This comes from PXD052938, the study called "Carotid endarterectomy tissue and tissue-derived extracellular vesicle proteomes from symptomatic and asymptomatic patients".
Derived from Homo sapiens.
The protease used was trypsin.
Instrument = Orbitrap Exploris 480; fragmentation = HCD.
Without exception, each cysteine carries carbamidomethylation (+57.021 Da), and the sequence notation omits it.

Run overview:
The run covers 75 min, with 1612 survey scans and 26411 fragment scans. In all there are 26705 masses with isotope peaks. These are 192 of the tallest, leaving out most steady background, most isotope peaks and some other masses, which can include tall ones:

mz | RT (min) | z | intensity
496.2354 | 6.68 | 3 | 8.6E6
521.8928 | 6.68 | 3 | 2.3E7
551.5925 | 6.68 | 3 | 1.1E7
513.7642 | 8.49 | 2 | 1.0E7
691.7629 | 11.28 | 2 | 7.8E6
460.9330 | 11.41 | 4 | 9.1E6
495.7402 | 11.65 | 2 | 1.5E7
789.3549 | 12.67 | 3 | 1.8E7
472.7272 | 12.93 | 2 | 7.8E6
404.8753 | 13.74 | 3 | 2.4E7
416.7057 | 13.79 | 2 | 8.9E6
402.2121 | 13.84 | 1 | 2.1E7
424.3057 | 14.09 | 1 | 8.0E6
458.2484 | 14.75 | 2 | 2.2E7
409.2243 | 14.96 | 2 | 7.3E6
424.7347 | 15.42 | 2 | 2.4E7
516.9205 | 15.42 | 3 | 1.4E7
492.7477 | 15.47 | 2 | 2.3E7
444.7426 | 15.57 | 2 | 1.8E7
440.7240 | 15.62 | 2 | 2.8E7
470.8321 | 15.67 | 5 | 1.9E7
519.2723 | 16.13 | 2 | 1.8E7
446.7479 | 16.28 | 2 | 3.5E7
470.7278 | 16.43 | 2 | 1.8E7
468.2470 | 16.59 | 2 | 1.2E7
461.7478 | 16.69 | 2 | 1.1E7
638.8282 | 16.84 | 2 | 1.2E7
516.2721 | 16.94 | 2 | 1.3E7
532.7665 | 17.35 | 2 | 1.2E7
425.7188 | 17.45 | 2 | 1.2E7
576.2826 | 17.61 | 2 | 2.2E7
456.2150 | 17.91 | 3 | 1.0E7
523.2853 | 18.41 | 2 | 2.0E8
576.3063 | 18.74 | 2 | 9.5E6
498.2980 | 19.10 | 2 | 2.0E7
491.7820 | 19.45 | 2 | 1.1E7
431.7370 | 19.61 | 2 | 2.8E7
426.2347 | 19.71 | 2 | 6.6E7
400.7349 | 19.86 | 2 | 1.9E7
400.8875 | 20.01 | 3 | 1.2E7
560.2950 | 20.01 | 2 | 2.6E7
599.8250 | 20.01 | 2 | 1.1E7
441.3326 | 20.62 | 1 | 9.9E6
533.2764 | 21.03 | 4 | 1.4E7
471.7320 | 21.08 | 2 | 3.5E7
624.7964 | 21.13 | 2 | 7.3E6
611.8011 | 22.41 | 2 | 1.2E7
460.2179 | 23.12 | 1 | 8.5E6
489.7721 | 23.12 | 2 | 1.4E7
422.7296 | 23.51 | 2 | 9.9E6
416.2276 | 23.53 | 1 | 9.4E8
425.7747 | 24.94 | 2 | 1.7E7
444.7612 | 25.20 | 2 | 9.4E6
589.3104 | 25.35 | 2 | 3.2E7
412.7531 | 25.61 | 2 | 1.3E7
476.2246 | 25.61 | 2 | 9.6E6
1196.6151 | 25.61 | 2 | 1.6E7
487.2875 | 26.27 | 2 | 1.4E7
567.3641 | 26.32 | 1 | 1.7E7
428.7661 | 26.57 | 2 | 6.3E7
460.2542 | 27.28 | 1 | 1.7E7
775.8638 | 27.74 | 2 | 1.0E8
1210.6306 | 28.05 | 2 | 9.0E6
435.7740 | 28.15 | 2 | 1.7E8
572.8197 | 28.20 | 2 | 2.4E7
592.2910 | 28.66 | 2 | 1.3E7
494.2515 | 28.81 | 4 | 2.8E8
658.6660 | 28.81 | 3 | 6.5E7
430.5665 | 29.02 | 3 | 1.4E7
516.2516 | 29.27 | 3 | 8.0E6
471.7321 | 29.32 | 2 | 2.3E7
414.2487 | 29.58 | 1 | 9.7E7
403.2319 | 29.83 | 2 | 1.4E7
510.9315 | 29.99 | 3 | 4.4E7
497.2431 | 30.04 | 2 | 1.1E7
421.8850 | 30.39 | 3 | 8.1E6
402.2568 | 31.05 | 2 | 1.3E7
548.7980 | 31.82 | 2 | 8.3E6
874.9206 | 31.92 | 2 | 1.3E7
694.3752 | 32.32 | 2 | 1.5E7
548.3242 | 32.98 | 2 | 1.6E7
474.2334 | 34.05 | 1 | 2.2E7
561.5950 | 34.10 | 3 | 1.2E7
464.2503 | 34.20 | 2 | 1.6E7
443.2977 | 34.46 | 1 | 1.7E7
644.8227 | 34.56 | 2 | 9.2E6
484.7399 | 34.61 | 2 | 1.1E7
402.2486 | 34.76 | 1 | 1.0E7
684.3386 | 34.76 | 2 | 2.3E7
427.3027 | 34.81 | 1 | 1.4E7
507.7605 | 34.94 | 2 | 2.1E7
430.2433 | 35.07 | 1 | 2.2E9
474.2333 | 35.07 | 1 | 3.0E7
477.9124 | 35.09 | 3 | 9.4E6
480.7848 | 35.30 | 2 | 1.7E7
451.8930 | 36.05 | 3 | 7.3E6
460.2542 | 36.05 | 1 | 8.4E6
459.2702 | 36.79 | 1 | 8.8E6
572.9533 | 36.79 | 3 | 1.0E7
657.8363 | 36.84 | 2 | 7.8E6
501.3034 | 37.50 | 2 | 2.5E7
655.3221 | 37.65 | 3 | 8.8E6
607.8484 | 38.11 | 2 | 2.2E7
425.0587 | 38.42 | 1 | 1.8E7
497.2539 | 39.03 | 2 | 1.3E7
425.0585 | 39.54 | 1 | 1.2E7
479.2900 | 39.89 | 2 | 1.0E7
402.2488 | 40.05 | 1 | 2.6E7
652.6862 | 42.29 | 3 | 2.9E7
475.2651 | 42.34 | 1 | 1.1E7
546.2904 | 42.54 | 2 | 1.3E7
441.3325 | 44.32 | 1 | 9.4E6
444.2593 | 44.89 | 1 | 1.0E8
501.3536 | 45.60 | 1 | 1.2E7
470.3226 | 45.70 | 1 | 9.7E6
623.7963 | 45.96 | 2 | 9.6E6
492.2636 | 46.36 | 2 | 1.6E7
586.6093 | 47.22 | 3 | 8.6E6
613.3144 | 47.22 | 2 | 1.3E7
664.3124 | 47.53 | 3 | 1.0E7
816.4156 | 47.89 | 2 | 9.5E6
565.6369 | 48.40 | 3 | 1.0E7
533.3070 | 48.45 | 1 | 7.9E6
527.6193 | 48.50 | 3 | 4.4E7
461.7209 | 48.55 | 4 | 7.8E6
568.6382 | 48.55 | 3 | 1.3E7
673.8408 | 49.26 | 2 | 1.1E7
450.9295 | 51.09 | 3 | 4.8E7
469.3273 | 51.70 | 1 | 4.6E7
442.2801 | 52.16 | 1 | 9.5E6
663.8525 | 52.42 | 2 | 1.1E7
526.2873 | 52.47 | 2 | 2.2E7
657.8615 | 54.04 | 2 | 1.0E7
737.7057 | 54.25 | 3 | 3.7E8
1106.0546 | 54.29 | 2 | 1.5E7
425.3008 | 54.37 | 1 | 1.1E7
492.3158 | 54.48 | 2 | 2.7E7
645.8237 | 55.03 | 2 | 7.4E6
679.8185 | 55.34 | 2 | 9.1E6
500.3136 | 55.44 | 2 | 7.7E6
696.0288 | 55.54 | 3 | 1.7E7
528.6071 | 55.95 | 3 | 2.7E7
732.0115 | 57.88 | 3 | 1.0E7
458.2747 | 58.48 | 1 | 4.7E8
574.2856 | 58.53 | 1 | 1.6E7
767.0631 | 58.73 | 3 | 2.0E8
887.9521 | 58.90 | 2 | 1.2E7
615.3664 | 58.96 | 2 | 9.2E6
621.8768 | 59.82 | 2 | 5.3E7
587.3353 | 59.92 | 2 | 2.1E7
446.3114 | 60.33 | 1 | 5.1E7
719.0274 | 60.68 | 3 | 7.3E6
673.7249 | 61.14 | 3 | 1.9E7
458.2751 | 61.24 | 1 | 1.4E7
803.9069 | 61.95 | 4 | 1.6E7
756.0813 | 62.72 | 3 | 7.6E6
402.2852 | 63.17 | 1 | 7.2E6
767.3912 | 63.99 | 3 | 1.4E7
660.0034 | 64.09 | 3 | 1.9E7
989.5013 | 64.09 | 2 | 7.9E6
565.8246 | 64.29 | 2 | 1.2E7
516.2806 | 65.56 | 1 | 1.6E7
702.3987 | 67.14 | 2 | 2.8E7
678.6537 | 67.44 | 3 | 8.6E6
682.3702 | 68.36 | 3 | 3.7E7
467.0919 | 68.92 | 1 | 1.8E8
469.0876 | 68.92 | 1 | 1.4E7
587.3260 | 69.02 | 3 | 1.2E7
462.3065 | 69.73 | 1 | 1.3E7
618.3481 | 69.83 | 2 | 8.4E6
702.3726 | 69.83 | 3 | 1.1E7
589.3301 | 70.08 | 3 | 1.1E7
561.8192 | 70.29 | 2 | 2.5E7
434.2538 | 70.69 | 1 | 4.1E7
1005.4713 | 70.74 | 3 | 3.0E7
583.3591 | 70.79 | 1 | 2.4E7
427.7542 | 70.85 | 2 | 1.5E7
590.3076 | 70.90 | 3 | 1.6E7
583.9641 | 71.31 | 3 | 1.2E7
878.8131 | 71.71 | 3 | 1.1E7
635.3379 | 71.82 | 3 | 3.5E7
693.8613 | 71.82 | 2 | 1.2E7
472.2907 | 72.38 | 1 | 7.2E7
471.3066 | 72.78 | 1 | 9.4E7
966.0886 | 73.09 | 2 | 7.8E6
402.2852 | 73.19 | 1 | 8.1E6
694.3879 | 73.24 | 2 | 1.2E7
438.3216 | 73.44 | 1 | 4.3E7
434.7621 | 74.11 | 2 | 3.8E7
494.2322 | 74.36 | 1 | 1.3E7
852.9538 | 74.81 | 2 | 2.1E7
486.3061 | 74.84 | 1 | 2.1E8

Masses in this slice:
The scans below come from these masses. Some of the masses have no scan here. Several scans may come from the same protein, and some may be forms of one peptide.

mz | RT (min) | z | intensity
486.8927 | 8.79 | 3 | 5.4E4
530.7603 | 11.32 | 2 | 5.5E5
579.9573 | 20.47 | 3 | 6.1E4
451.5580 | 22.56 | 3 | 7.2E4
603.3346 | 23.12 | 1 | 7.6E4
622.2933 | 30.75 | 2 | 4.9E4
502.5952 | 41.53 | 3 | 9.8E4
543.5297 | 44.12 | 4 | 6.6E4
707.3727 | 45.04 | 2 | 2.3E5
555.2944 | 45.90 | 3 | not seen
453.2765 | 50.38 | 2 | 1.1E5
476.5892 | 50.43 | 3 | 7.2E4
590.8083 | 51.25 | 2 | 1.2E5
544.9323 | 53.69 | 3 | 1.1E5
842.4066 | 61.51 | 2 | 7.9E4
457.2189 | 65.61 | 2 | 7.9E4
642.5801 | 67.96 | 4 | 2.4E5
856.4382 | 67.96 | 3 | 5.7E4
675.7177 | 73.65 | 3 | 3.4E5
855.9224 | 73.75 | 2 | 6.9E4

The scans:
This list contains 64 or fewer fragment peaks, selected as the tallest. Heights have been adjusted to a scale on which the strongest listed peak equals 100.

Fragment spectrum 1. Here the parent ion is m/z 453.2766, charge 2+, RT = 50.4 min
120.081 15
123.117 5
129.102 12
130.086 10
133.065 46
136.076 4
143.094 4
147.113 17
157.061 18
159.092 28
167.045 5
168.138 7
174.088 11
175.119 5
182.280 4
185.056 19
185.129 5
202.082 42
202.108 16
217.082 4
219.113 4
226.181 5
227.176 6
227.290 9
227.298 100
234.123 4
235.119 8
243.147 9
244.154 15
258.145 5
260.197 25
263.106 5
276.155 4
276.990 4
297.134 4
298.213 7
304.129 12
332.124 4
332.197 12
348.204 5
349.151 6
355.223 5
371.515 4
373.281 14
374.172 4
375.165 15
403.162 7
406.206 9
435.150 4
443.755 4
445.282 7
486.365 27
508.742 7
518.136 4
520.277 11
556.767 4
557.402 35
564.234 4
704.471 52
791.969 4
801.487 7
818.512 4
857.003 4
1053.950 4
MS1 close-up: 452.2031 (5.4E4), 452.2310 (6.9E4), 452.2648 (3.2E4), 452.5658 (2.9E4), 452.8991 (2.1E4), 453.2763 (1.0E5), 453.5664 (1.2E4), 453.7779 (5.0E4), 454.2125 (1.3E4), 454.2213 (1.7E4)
Annotated peaks:
  147.113 y1 +K
  260.197 y2 +L
  373.281 y3 +L
  486.365 y4 +L
  557.402 y5 +A
  704.471 y6 +F
  818.512 y7 +N
  202.082 b2 +SN
  349.151 b3 +F
  129.102 y1-H2O
  130.086 y1-NH3
  801.487 y7-NH3
  185.056 b2-NH3
  332.124 b3-NH3
  403.162 b4-NH3
  174.088 a2
  298.213 internal ALL
  332.197 internal FAL
  445.282 internal FALL
  120.081 F immonium
Putative IDs:
1. SNFALLLK: 0.99

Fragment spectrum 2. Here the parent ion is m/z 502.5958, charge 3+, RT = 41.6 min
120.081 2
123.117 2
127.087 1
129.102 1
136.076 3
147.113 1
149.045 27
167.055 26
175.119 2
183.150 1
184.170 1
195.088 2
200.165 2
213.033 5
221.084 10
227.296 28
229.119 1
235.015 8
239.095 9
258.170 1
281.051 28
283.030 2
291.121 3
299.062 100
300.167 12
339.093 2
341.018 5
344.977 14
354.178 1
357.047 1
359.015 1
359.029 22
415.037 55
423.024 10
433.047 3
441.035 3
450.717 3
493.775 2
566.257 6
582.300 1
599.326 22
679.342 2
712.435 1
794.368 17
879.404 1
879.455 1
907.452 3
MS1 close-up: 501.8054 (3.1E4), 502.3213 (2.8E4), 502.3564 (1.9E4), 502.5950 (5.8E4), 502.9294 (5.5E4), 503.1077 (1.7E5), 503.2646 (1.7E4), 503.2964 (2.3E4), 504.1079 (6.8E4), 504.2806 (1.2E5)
Annotated peaks:
  175.119 y1 +R
  599.326 y6
  300.167 y6++
  195.088 b2 +HG
  566.257 b5 +ELE
  679.342 b6 +L
  794.368 b7 +D
  907.452 b8 +I
  582.300 y6-NH3
  879.455 a8
Putative IDs:
1. HGELELDIPGAQAR: 0.90

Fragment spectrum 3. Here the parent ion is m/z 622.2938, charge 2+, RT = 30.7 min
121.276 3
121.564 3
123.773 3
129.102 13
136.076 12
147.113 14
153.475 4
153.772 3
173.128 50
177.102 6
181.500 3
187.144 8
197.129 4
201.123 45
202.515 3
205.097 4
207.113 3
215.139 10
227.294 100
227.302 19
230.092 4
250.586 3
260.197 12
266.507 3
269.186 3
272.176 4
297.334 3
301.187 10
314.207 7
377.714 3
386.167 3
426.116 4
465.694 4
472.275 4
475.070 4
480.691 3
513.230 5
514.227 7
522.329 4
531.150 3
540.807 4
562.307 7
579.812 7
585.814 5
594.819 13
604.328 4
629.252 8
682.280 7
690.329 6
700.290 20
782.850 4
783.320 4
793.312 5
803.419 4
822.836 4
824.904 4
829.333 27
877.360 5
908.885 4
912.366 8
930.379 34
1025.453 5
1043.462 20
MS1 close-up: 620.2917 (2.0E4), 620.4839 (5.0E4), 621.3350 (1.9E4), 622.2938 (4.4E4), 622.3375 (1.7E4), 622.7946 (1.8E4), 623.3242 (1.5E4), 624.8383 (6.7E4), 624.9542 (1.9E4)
Annotated peaks:
  386.167 y3 +HTE
  514.227 y5 +AG
  629.252 y6 +D
  700.290 y7 +A
  829.333 y8 +E
  930.379 y9 +T
  465.694 y9++
  1043.462 y10 +L
  201.123 b2 +SL
  314.207 b3 +L
  682.280 y7-H2O
  912.366 y9-H2O
  1025.453 y10-H2O
  513.230 y10-H2O++
  173.128 a2
  187.144 internal LT-CO
  197.129 internal LT-H2O
  215.139 internal LT
Putative IDs:
1. SLLTEADAGHTE: 0.99

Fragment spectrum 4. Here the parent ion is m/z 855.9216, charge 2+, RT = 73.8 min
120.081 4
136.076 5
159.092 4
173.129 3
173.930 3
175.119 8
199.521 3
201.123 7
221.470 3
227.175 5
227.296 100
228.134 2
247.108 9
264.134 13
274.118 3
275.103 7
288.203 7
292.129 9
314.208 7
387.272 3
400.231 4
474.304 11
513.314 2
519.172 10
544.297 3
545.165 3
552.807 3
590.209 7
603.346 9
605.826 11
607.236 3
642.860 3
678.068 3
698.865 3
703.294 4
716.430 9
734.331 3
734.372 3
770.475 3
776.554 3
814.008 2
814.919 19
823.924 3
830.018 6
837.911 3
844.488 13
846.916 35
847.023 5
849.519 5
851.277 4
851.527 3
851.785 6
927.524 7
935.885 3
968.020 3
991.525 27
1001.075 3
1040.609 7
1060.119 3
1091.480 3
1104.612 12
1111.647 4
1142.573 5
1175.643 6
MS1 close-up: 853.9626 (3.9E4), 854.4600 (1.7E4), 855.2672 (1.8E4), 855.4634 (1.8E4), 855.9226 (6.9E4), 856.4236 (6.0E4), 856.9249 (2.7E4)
Annotated peaks:
  175.119 y1 +R
  288.203 y2 +L
  387.272 y3 +V
  474.304 y4 +S
  603.346 y5 +E
  716.430 y6 +L
  844.488 y7 +Q
  991.525 y8 +M(+15.99)
  1104.612 y9 +L
  552.807 y9++
  1175.643 y10 +A
  292.129 b2 +QY
  607.236 b5 +EDA
  927.524 y8-CH4SO
  1040.609 y9-CH4SO
  544.297 y9-NH3++
  1111.647 y10-CH4SO
  274.118 b2-H2O
  275.103 b2-NH3
  519.172 b4-NH3
  590.209 b5-NH3
  703.294 b6-NH3
  1091.480 b9-NH3
  264.134 a2
  823.924 prec-CH4SO++
  846.916 prec-H2O++
  136.076 Y immonium
Putative IDs:
1. QYEDALM(+15.99)QLESVLR: 0.99

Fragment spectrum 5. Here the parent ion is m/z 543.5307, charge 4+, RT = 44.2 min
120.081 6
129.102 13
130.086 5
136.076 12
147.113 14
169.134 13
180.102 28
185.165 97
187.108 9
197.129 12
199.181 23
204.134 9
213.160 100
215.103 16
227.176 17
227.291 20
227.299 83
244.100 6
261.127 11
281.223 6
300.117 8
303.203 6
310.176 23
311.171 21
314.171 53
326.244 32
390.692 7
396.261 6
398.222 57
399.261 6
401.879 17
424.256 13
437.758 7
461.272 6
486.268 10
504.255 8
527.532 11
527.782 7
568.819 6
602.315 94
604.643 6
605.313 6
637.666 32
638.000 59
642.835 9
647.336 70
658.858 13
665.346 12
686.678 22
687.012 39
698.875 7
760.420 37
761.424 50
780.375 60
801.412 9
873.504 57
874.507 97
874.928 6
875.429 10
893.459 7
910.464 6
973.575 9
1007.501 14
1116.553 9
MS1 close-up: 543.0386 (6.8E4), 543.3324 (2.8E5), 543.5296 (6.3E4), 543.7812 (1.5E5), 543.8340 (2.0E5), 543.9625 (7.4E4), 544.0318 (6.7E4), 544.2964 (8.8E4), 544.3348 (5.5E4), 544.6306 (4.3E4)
Annotated peaks:
  147.113 y1 +K
  310.176 y2 +Y
  398.222 y6++
  910.464 y7 +D
  568.819 y9++ +LL
  604.643 y15+++
  637.666 y16+++ +V
  686.678 y17+++ +M(+15.99)
  261.127 b2 +IM(+15.99)
  129.102 y1-H2O
  130.086 y1-NH3
  197.129 b2-CH4SO
  527.532 prec-CH4SO++++
  136.076 Y immonium
  527.782 prec-CH4SO++++ isotope
  638.000 y16+++ isotope
  687.012 y17+++ isotope
Putative IDs:
1. IM(+15.99)VSRSETDLLDIRSEYK: 0.90
Probable second peptide in the scan: LVLLGESAVGK, 2+, precursor 543.33. Ions: y2 204.134, b2 213.160, y3 303.203, b3 326.244, y5 461.272, y7 647.336, y8 760.420, y9 873.504

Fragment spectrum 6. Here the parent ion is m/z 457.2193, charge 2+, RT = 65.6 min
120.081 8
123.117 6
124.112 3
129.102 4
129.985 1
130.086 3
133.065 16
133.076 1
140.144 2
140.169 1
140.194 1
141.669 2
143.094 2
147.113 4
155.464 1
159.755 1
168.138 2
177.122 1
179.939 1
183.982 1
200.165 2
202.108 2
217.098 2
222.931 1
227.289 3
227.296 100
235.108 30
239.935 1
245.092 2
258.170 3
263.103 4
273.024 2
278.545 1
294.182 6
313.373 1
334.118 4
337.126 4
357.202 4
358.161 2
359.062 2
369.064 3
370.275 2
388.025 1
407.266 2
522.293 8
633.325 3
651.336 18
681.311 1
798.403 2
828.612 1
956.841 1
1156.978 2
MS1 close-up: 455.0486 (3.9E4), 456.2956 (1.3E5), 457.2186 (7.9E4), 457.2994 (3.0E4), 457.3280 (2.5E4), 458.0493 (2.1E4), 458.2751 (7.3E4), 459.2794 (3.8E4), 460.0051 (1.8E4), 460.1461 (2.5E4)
Annotated peaks:
  147.113 y1 +K
  294.182 y2 +F
  407.266 y3 +L
  522.293 y4 +D
  651.336 y5 +E
  798.403 y6 +F
  263.103 b2 +DF
  129.102 y1-H2O
  130.086 y1-NH3
  633.325 y5-H2O
  245.092 b2-H2O
  235.108 a2
  358.161 internal EDL
  120.081 F immonium
Putative IDs:
1. DFEDLFK: 0.99

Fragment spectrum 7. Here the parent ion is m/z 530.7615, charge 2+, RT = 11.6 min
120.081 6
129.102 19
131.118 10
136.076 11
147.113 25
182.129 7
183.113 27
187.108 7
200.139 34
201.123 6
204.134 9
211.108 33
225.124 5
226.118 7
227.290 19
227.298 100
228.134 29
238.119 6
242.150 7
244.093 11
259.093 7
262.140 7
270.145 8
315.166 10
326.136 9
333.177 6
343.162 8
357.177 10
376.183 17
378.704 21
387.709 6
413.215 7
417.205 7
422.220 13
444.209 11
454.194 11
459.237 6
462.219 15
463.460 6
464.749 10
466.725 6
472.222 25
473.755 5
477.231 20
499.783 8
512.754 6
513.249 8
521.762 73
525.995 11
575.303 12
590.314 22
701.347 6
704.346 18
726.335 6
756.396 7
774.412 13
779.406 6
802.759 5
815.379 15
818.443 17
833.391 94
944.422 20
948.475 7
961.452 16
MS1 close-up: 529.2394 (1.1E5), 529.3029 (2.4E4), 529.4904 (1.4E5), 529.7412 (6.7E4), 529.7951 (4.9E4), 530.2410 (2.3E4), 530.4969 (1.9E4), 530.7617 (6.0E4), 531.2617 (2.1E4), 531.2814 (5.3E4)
Annotated peaks:
  147.113 y1 +K
  204.134 y2 +G
  333.177 y3 +E
  462.219 y4 +E
  575.303 y5 +I
  704.346 y6 +E
  833.391 y7 +E
  961.452 y8 +Q
  228.134 b2 +VQ
  357.177 b3 +E
  129.102 y1-H2O
  187.108 y2-NH3
  315.166 y3-H2O
  444.209 y4-H2O
  815.379 y7-H2O
  944.422 y8-NH3
  472.222 y8-H2O++
  211.108 b2-NH3
  200.139 a2
  521.762 prec-H2O++
  259.093 internal EE
Putative IDs:
1. VQEEIEEGK: 0.99

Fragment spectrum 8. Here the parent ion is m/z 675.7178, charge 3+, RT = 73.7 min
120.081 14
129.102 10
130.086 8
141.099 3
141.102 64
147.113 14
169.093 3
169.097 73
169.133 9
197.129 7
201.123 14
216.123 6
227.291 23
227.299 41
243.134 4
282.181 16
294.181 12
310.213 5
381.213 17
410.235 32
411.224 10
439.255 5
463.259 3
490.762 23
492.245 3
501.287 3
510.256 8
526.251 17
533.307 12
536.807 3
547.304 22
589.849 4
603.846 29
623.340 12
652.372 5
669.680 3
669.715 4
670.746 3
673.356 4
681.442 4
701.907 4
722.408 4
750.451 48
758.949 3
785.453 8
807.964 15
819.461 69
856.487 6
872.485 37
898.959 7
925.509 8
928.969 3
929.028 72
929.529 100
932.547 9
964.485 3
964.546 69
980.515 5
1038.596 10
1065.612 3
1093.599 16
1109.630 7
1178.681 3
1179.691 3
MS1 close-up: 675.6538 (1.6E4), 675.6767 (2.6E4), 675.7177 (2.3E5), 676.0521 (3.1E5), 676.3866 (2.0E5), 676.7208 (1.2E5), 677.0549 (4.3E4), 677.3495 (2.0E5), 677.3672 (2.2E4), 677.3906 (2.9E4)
Annotated peaks:
  147.113 y1 +K
  294.181 y2 +F
  381.213 y3 +S
  510.256 y4 +E
  623.340 y5 +L
  722.408 y6 +V
  819.461 y7 +P
  410.235 y7++
  932.547 y8 +L
  750.451 y13++
  807.964 y14++ +D
  872.485 y15++ +E
  929.028 y16++ +L
  964.546 y17++ +A
  169.097 b2 +PA
  282.181 b3 +L
  411.224 b4 +E
  526.251 b5 +D
  980.515 b9
  490.762 b9++
  1093.599 b10 +L
  547.304 b10++
  603.846 b11++ +L
  652.372 b12++ +P
  701.907 b13++ +V
  129.102 y1-H2O
  130.086 y1-NH3
  492.245 y4-H2O
  141.102 a2
  1065.612 a10
  669.715 prec-H2O+++
  169.133 internal PV-CO
  197.129 internal PV
  243.134 internal LE
  310.213 internal LPV
  439.255 internal PVLE
  673.356 internal PVLESF
  120.081 F immonium
  929.529 y16++ isotope
Putative IDs:
1. PALEDLRQGLLPVLESFK: 0.99

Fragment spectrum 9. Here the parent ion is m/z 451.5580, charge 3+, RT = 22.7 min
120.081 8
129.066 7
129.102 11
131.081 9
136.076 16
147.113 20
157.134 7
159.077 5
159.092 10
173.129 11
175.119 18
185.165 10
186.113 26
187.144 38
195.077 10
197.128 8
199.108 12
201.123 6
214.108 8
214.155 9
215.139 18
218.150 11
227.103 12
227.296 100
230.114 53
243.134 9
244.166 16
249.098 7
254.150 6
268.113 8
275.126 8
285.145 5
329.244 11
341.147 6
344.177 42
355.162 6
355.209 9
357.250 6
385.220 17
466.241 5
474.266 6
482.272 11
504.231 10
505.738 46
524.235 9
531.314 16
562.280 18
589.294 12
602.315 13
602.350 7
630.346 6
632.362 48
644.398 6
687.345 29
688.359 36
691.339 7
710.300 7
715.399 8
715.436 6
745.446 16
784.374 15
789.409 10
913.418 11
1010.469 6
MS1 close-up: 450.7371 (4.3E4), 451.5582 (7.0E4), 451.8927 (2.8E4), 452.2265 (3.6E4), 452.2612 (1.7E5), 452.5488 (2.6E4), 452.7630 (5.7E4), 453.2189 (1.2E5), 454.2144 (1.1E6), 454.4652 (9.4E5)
Annotated peaks:
  147.113 y1 +K
  218.150 y2 +A
  355.209 y3 +H
  784.374 y6 +NWE
  913.418 y7 +E
  1010.469 y8 +P
  505.738 y8++
  562.280 y9++ +I
  230.114 b2 +TQ
  129.102 y1-H2O
  201.123 y2-NH3
  466.241 y4-H2O
  341.147 internal PEN
  159.092 W immonium
Putative IDs:
1. TQIPENWEHAK: 0.99

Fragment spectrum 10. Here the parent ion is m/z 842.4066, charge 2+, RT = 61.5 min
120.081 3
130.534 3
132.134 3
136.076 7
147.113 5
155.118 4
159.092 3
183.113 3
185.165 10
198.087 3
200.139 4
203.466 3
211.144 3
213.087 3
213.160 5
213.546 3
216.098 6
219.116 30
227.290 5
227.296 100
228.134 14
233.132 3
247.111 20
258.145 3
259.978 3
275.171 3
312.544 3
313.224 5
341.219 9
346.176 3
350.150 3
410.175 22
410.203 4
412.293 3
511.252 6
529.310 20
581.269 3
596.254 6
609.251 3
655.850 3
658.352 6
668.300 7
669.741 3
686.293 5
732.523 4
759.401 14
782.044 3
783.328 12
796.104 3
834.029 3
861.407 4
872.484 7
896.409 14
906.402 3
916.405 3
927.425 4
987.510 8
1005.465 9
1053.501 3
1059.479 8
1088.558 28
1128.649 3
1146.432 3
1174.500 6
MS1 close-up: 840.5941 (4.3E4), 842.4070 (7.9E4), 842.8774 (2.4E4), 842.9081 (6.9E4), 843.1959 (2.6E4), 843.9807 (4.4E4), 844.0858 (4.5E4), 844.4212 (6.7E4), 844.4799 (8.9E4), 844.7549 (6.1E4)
Annotated peaks:
  529.310 y5
  658.352 y6 +E
  759.401 y7 +T
  872.484 y8 +I
  987.510 y9 +D
  1088.558 y10 +T
  247.111 b2 +M(+15.99)V
  410.175 b3 +Y
  596.254 b4 +W
  183.113 b2-CH4SO
  346.176 b3-CH4SO
  219.116 a2
  258.145 internal SIG
  136.076 Y immonium
  159.092 W immonium
Putative IDs:
1. M(+15.99)VYWTDITEPSIGR: 0.99

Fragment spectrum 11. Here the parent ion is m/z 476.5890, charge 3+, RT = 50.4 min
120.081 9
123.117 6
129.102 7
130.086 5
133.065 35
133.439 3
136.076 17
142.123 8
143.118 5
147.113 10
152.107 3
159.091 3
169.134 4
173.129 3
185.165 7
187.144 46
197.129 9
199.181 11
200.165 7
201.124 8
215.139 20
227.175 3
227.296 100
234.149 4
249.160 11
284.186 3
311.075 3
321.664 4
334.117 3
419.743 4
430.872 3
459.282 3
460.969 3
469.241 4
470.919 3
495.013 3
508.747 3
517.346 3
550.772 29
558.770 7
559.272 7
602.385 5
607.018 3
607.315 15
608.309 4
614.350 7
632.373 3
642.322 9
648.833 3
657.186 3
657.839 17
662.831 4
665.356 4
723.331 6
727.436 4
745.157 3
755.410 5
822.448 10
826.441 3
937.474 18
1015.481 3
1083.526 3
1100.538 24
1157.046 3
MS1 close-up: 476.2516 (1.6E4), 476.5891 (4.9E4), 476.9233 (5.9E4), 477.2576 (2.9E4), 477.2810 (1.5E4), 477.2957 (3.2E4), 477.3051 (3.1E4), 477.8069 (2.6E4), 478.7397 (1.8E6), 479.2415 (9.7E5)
Annotated peaks:
  147.113 y1 +K
  517.346 y4 +RLT
  632.373 y5 +D
  822.448 y6 +W(+3.99)
  937.474 y7 +D
  469.241 y7++
  1100.538 y8 +Y
  550.772 y8++
  607.315 y9++ +I
  657.839 y10++ +T
  215.139 b2 +LT
  129.102 y1-H2O
  130.086 y1-NH3
  648.833 y10-H2O++
  197.129 b2-H2O
  187.144 a2
  470.919 prec-NH3+++
  136.076 Y immonium
  159.091 W immonium
Putative IDs:
1. LTIYDW(+3.99)DRLTK: 0.90

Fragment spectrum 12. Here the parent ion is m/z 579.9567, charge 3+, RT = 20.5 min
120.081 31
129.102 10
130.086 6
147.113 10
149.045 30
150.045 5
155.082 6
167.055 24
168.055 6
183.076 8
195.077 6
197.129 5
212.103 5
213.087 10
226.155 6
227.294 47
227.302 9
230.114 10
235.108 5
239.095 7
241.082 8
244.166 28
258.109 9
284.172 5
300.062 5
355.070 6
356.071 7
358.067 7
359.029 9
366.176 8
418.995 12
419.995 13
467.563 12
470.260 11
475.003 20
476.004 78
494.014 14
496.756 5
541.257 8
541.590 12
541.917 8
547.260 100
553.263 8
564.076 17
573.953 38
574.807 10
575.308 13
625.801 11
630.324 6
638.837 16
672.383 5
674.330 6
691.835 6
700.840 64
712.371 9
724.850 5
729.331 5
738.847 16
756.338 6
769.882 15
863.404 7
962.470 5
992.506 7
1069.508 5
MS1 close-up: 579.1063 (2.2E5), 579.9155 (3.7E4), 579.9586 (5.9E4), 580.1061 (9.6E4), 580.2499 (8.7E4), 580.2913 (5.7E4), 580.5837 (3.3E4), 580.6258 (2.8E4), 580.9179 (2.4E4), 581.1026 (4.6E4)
Annotated peaks:
  147.113 y1 +K
  244.166 y2 +P
  470.260 y4 +PE
  992.506 y10
  496.756 y10++
  574.807 y11++ +R
  638.837 y12++ +Q
  712.371 y13++ +F
  769.882 y14++ +D
  129.102 y1-H2O
  130.086 y1-NH3
  226.155 y2-H2O
  630.324 y12-NH3++
  183.076 b2-NH3
  729.331 b6-NH3
  625.801 b12-H2O++
  674.330 b13-H2O++
  738.847 b14-H2O++
  573.953 prec-H2O+++
  547.260 internal DFQR
  120.081 F immonium
  575.308 y11++ isotope
Putative IDs:
1. QADFQRPPGAAEPEPK: 0.99

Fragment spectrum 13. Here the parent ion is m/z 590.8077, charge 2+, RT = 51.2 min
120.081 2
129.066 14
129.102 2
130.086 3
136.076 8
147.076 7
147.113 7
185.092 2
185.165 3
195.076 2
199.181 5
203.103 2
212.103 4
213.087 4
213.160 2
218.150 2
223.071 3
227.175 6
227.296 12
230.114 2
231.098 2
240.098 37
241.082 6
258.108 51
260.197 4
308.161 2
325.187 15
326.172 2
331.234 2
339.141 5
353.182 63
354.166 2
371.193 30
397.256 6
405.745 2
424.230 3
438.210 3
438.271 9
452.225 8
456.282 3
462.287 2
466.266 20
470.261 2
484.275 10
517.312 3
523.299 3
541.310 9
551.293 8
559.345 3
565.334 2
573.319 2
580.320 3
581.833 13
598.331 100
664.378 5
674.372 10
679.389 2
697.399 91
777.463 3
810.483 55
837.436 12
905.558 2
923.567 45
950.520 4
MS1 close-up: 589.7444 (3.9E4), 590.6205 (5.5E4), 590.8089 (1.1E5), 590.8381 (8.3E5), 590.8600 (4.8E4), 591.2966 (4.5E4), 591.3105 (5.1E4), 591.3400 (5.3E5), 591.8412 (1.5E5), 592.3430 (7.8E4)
Annotated peaks:
  147.113 y1 +K
  218.150 y2 +A
  331.234 y3 +L
  559.345 y5 +EV
  674.372 y6 +D
  837.436 y7 +Y
  950.520 y8 +L
  231.098 b2 +ET
  129.102 y1-H2O
  130.086 y1-NH3
  213.087 b2-H2O
  326.172 b3-H2O
  203.103 a2
  136.076 Y immonium
Putative IDs:
1. ETLYDEVLAK: 0.90

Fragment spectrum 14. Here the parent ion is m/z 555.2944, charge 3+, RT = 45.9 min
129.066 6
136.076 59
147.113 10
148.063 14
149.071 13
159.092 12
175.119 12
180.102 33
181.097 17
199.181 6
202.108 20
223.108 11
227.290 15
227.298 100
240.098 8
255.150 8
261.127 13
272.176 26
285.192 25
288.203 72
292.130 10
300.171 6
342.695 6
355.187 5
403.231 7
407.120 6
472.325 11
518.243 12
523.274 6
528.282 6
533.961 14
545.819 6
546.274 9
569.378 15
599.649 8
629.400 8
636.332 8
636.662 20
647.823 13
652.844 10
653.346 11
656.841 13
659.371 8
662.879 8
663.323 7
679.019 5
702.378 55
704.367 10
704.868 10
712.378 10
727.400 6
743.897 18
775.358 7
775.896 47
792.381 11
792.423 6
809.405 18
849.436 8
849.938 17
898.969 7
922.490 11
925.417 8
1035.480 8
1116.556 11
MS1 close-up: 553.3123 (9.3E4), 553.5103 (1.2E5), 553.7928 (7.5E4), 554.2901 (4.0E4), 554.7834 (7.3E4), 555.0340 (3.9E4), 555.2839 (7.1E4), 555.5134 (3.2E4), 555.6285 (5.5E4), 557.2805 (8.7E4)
Annotated peaks:
  175.119 y1 +R
  288.203 y2 +I
  403.231 y3 +D
  629.400 y5 +LL
  652.844 y11++
  702.378 y12++ +V
  775.896 y13++ +M(+15.99)
  261.127 b2 +IM(+15.99)
  1035.480 b9
  518.243 b9++
  727.400 y6-NH3
  743.897 y13-CH4SO++
  533.961 prec-CH4SO+++
  653.346 y11++ isotope
Putative IDs:
1. IM(+15.99)VSRSETDLLDIR: 0.99

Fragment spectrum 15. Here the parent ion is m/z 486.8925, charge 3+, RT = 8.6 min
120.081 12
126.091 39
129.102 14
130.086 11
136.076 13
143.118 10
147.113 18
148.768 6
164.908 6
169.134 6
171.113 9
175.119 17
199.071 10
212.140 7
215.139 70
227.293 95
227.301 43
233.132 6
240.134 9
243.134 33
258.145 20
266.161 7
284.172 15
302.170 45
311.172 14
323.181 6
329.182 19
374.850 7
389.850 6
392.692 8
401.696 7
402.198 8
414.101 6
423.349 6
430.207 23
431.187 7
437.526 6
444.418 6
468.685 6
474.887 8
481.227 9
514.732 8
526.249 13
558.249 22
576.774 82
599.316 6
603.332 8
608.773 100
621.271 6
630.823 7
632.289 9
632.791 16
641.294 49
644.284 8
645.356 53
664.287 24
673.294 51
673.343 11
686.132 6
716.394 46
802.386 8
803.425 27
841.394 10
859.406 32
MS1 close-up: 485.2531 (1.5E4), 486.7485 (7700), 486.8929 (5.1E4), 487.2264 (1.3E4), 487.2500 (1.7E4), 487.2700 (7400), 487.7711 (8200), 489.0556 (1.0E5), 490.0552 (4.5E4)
Annotated peaks:
  175.119 y1 +R
  603.332 y5
  302.170 y5++
  514.732 y8++ +YM(+15.99)D
  558.249 y9++ +S
  608.773 y10++ +T
  673.294 y11++ +E
  243.134 b2 +IE
  526.249 y9-CH4SO++
  576.774 y10-CH4SO++
  641.294 y11-CH4SO++
  664.287 y11-H2O++
  215.139 a2
  136.076 Y immonium
Putative IDs:
1. IETSYM(+15.99)DGTNRR: 0.90

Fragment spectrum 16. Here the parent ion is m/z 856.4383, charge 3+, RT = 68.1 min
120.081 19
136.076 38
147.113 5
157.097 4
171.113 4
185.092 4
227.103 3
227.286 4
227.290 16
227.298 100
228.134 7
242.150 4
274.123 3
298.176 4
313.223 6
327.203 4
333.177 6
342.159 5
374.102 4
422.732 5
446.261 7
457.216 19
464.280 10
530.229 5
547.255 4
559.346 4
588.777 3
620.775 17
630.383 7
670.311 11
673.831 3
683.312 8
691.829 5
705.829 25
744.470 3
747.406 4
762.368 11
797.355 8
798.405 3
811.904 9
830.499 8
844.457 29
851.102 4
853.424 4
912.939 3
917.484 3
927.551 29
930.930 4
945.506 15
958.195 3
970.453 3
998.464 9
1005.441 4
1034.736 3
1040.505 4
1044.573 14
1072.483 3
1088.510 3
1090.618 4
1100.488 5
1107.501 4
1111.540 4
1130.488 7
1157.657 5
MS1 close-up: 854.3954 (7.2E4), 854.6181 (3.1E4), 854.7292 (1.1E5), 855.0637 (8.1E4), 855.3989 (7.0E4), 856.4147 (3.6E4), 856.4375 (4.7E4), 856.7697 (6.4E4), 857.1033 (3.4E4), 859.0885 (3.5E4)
Annotated peaks:
  147.113 y1 +K
  333.177 y3 +DA
  747.406 y7
  844.457 y8 +P
  422.732 y8++
  945.506 y9 +T
  1044.573 y10 +V
  1157.657 y11 +L
  547.255 b10++
  620.775 b11++ +M(+15.99)
  670.311 b12++ +V
  705.829 b13++ +A
  762.368 b14++ +L
  811.904 b15++ +V
  853.424 b16-H2O++
  298.176 internal VTP
  342.159 internal GHF
  120.081 F immonium
Putative IDs:
1. GDLSGHFEHLM(+15.99)VALVTPPAVFDAK: 0.90

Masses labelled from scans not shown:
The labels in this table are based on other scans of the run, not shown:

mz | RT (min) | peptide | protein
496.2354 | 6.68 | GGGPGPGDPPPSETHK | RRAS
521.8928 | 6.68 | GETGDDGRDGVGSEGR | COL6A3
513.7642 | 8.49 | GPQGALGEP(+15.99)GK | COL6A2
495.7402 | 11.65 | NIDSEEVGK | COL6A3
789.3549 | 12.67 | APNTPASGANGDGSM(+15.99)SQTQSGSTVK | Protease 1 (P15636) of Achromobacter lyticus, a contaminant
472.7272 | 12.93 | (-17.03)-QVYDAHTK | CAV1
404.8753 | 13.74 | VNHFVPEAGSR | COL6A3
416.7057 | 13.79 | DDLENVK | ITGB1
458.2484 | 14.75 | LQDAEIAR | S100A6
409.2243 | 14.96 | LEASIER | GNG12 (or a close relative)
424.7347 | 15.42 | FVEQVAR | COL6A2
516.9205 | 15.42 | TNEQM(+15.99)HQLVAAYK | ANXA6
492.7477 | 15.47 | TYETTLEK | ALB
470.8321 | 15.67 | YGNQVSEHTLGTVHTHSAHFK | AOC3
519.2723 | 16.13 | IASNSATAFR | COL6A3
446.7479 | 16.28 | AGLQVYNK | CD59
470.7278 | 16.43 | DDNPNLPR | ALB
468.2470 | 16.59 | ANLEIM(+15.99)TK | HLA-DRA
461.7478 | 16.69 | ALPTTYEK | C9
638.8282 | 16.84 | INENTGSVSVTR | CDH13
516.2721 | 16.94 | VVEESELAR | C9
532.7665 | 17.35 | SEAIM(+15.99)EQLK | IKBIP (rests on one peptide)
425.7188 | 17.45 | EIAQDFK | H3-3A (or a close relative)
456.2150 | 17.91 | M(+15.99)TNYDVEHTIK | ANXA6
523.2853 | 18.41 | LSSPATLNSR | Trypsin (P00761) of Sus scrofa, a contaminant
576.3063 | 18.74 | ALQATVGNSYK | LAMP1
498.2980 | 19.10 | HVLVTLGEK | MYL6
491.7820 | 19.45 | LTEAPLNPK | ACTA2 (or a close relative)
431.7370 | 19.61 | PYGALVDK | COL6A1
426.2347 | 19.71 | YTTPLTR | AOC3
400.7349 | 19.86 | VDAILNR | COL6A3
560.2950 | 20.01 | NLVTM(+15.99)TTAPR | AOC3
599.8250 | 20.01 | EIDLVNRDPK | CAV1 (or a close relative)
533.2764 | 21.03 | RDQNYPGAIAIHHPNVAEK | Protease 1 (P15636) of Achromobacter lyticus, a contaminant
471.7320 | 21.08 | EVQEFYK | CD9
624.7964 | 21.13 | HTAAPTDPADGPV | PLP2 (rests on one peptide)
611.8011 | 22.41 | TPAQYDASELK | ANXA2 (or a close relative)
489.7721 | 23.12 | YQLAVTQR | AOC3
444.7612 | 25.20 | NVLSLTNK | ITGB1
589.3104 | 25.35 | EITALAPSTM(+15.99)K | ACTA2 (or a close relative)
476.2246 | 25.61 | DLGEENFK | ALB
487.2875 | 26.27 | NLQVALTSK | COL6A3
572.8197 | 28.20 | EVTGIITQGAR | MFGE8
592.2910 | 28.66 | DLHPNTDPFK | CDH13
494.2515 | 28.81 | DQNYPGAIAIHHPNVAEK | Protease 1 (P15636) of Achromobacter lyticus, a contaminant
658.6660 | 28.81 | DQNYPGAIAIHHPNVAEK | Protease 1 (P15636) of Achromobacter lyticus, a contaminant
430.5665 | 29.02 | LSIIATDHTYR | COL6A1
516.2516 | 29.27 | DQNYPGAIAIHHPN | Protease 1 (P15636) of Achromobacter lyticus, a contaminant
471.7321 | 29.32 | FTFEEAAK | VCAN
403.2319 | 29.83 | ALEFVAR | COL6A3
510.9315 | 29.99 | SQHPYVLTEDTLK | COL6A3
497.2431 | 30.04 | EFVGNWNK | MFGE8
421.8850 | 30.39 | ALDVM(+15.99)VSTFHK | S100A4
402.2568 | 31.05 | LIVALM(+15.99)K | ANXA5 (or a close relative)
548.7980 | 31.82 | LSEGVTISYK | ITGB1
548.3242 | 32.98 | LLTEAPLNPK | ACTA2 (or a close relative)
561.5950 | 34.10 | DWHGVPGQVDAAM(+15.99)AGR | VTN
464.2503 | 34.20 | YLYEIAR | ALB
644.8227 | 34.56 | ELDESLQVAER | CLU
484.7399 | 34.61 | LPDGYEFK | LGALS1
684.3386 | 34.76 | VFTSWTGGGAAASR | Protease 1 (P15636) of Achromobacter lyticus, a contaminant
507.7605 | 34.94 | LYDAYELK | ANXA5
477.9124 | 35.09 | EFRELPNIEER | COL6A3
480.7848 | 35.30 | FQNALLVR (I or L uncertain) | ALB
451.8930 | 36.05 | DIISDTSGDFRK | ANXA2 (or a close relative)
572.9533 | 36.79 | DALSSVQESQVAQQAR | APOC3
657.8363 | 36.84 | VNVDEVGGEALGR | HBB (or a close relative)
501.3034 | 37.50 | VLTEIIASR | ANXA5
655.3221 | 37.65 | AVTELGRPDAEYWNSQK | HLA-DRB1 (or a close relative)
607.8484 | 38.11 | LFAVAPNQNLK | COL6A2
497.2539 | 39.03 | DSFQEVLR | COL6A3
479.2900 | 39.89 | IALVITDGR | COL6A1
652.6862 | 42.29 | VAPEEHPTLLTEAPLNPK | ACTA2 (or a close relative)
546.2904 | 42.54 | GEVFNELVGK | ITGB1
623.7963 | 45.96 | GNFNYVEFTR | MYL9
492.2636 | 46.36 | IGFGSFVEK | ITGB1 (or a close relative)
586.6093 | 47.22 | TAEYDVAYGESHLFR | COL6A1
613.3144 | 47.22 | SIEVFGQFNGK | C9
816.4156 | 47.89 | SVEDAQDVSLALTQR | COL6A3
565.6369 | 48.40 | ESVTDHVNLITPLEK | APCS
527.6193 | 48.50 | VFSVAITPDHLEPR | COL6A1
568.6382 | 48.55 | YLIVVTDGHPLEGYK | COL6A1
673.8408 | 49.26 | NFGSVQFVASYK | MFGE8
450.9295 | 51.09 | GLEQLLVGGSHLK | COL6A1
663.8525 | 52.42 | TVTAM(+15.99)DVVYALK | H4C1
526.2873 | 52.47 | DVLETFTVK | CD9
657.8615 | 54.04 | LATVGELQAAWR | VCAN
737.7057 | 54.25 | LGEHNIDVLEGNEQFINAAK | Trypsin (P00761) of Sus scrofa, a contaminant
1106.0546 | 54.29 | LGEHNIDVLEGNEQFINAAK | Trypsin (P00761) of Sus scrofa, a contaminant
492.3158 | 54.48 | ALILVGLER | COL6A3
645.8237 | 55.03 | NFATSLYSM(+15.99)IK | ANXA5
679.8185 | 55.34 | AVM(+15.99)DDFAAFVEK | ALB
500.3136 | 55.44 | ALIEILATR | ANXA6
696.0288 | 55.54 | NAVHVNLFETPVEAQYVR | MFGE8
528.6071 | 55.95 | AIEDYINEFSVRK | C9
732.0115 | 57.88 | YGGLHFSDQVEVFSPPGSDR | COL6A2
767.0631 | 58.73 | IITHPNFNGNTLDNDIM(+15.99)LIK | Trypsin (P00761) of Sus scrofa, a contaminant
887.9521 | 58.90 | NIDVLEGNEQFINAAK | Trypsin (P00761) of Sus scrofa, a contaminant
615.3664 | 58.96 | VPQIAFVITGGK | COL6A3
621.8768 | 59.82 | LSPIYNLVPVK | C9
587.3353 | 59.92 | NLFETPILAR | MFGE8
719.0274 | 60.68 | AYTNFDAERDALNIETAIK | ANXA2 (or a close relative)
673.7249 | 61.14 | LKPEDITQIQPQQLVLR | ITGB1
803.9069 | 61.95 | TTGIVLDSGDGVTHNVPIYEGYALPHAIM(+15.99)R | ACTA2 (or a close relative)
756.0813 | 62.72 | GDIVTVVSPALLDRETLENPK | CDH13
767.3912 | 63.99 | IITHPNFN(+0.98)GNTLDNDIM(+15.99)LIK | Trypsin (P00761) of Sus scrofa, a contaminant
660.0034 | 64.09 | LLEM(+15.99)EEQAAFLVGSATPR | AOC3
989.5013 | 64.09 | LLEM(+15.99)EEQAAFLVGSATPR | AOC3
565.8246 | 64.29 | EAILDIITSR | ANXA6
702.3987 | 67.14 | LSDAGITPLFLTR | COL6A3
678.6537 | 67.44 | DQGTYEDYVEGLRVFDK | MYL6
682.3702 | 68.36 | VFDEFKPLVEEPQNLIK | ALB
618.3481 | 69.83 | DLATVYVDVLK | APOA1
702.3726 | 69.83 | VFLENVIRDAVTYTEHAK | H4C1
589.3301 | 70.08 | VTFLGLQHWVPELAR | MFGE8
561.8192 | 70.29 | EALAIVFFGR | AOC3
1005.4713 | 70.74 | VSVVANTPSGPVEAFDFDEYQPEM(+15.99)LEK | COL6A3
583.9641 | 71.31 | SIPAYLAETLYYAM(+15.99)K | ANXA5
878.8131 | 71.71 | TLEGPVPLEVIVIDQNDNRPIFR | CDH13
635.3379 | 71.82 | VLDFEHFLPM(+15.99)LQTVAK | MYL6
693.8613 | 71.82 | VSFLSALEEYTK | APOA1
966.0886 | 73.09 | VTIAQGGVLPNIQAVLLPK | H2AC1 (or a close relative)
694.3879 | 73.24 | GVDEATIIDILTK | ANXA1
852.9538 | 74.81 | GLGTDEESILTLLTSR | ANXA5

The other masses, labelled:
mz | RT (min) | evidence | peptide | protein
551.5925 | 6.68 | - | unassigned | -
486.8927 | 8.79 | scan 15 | IETSYM(+15.99)DGTNRR | NID1
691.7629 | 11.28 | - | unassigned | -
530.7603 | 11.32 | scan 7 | VQEEIEEGK | LHFPL2
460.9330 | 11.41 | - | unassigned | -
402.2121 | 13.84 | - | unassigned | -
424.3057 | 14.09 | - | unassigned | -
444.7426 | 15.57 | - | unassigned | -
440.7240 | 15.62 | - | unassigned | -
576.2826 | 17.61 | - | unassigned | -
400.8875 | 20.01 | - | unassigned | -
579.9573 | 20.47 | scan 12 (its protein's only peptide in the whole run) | QADFQRPPGAAEPEPK | LILRB4 (rests on one peptide)
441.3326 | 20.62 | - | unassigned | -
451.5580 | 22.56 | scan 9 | TQIPENWEHAK | DMD
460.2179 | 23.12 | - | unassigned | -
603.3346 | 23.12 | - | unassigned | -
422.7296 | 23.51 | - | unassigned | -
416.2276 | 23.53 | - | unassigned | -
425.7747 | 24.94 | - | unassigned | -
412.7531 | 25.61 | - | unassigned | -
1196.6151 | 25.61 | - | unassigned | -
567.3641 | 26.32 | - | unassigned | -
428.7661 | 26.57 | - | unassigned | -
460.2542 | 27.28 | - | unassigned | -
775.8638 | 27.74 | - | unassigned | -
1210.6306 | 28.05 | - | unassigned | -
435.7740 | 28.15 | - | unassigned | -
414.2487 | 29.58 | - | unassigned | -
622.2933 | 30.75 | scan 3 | SLLTEADAGHTE | MYOF
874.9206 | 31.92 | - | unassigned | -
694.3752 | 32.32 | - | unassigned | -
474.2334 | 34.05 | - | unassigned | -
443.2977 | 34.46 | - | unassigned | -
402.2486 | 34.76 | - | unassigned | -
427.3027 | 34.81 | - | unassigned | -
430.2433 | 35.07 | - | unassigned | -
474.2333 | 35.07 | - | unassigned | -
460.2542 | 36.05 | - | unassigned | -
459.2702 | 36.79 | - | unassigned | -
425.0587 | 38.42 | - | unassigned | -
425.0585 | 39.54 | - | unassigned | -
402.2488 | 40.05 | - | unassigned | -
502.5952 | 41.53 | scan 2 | HGELELDIPGAQAR | CSPG4
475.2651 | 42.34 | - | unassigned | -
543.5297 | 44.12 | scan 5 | IM(+15.99)VSRSETDLLDIRSEYK | ANXA11
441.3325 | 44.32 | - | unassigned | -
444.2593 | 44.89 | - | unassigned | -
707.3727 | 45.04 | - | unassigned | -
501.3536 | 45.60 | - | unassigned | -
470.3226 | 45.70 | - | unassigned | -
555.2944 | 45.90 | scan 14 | IM(+15.99)VSRSETDLLDIR | ANXA11
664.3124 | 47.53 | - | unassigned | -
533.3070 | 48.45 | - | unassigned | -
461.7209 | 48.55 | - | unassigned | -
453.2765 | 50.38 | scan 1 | SNFALLLK | CYP20A1
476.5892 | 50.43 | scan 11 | LTIYDW(+3.99)DRLTK | MYOF
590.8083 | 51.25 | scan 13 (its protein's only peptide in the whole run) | ETLYDEVLAK | KTN1 (rests on one peptide)
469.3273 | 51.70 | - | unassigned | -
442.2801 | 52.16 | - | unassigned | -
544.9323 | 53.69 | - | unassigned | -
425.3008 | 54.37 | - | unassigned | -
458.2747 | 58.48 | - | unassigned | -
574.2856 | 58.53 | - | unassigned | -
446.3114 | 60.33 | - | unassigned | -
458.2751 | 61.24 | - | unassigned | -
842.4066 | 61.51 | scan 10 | M(+15.99)VYWTDITEPSIGR | NID1
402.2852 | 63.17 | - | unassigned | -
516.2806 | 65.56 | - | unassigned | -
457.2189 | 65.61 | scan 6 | DFEDLFK | DMD
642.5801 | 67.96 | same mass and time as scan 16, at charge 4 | GDLSGHFEHLM(+15.99)VALVTPPAVFDAK | ANXA3
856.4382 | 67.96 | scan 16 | GDLSGHFEHLM(+15.99)VALVTPPAVFDAK | ANXA3
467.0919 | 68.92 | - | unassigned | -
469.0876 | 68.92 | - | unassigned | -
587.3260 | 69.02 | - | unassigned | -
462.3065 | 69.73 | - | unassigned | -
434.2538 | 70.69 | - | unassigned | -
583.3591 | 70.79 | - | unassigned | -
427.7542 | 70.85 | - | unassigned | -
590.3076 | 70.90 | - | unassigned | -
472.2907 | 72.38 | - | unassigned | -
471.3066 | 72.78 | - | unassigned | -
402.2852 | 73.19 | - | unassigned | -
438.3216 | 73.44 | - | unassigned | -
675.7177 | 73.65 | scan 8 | PALEDLRQGLLPVLESFK | APOA1
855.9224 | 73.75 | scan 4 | QYEDALM(+15.99)QLESVLR | CYP20A1
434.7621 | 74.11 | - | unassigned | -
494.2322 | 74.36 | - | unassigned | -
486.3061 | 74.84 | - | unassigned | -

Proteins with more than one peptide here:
- Scans 1 and 4: 2 peptides of Cytochrome P450 20A1 (CYP20A1, Q6UW02). These scans cover residues 137-144 and 223-236 of its 462 residues.
- Scans 3 and 11: 2 peptides of Myoferlin (MYOF, Q9NZM1). These scans cover residues 440-450 and 918-929 of its 2061 residues.
- Scans 5 and 14: 2 peptides of Annexin A11 (ANXA11, P50995). These scans cover residues 457-474 of its 505 residues.
- Scans 6 and 9: 2 peptides of Dystrophin (DMD, P11532). These scans cover residues 2027-2033 and 2130-2140 of its 3685 residues.
- Scans 10 and 15: 2 peptides of Nidogen-1 (NID1, P14543). These scans cover residues 991-1004 and 1090-1101 of its 1247 residues.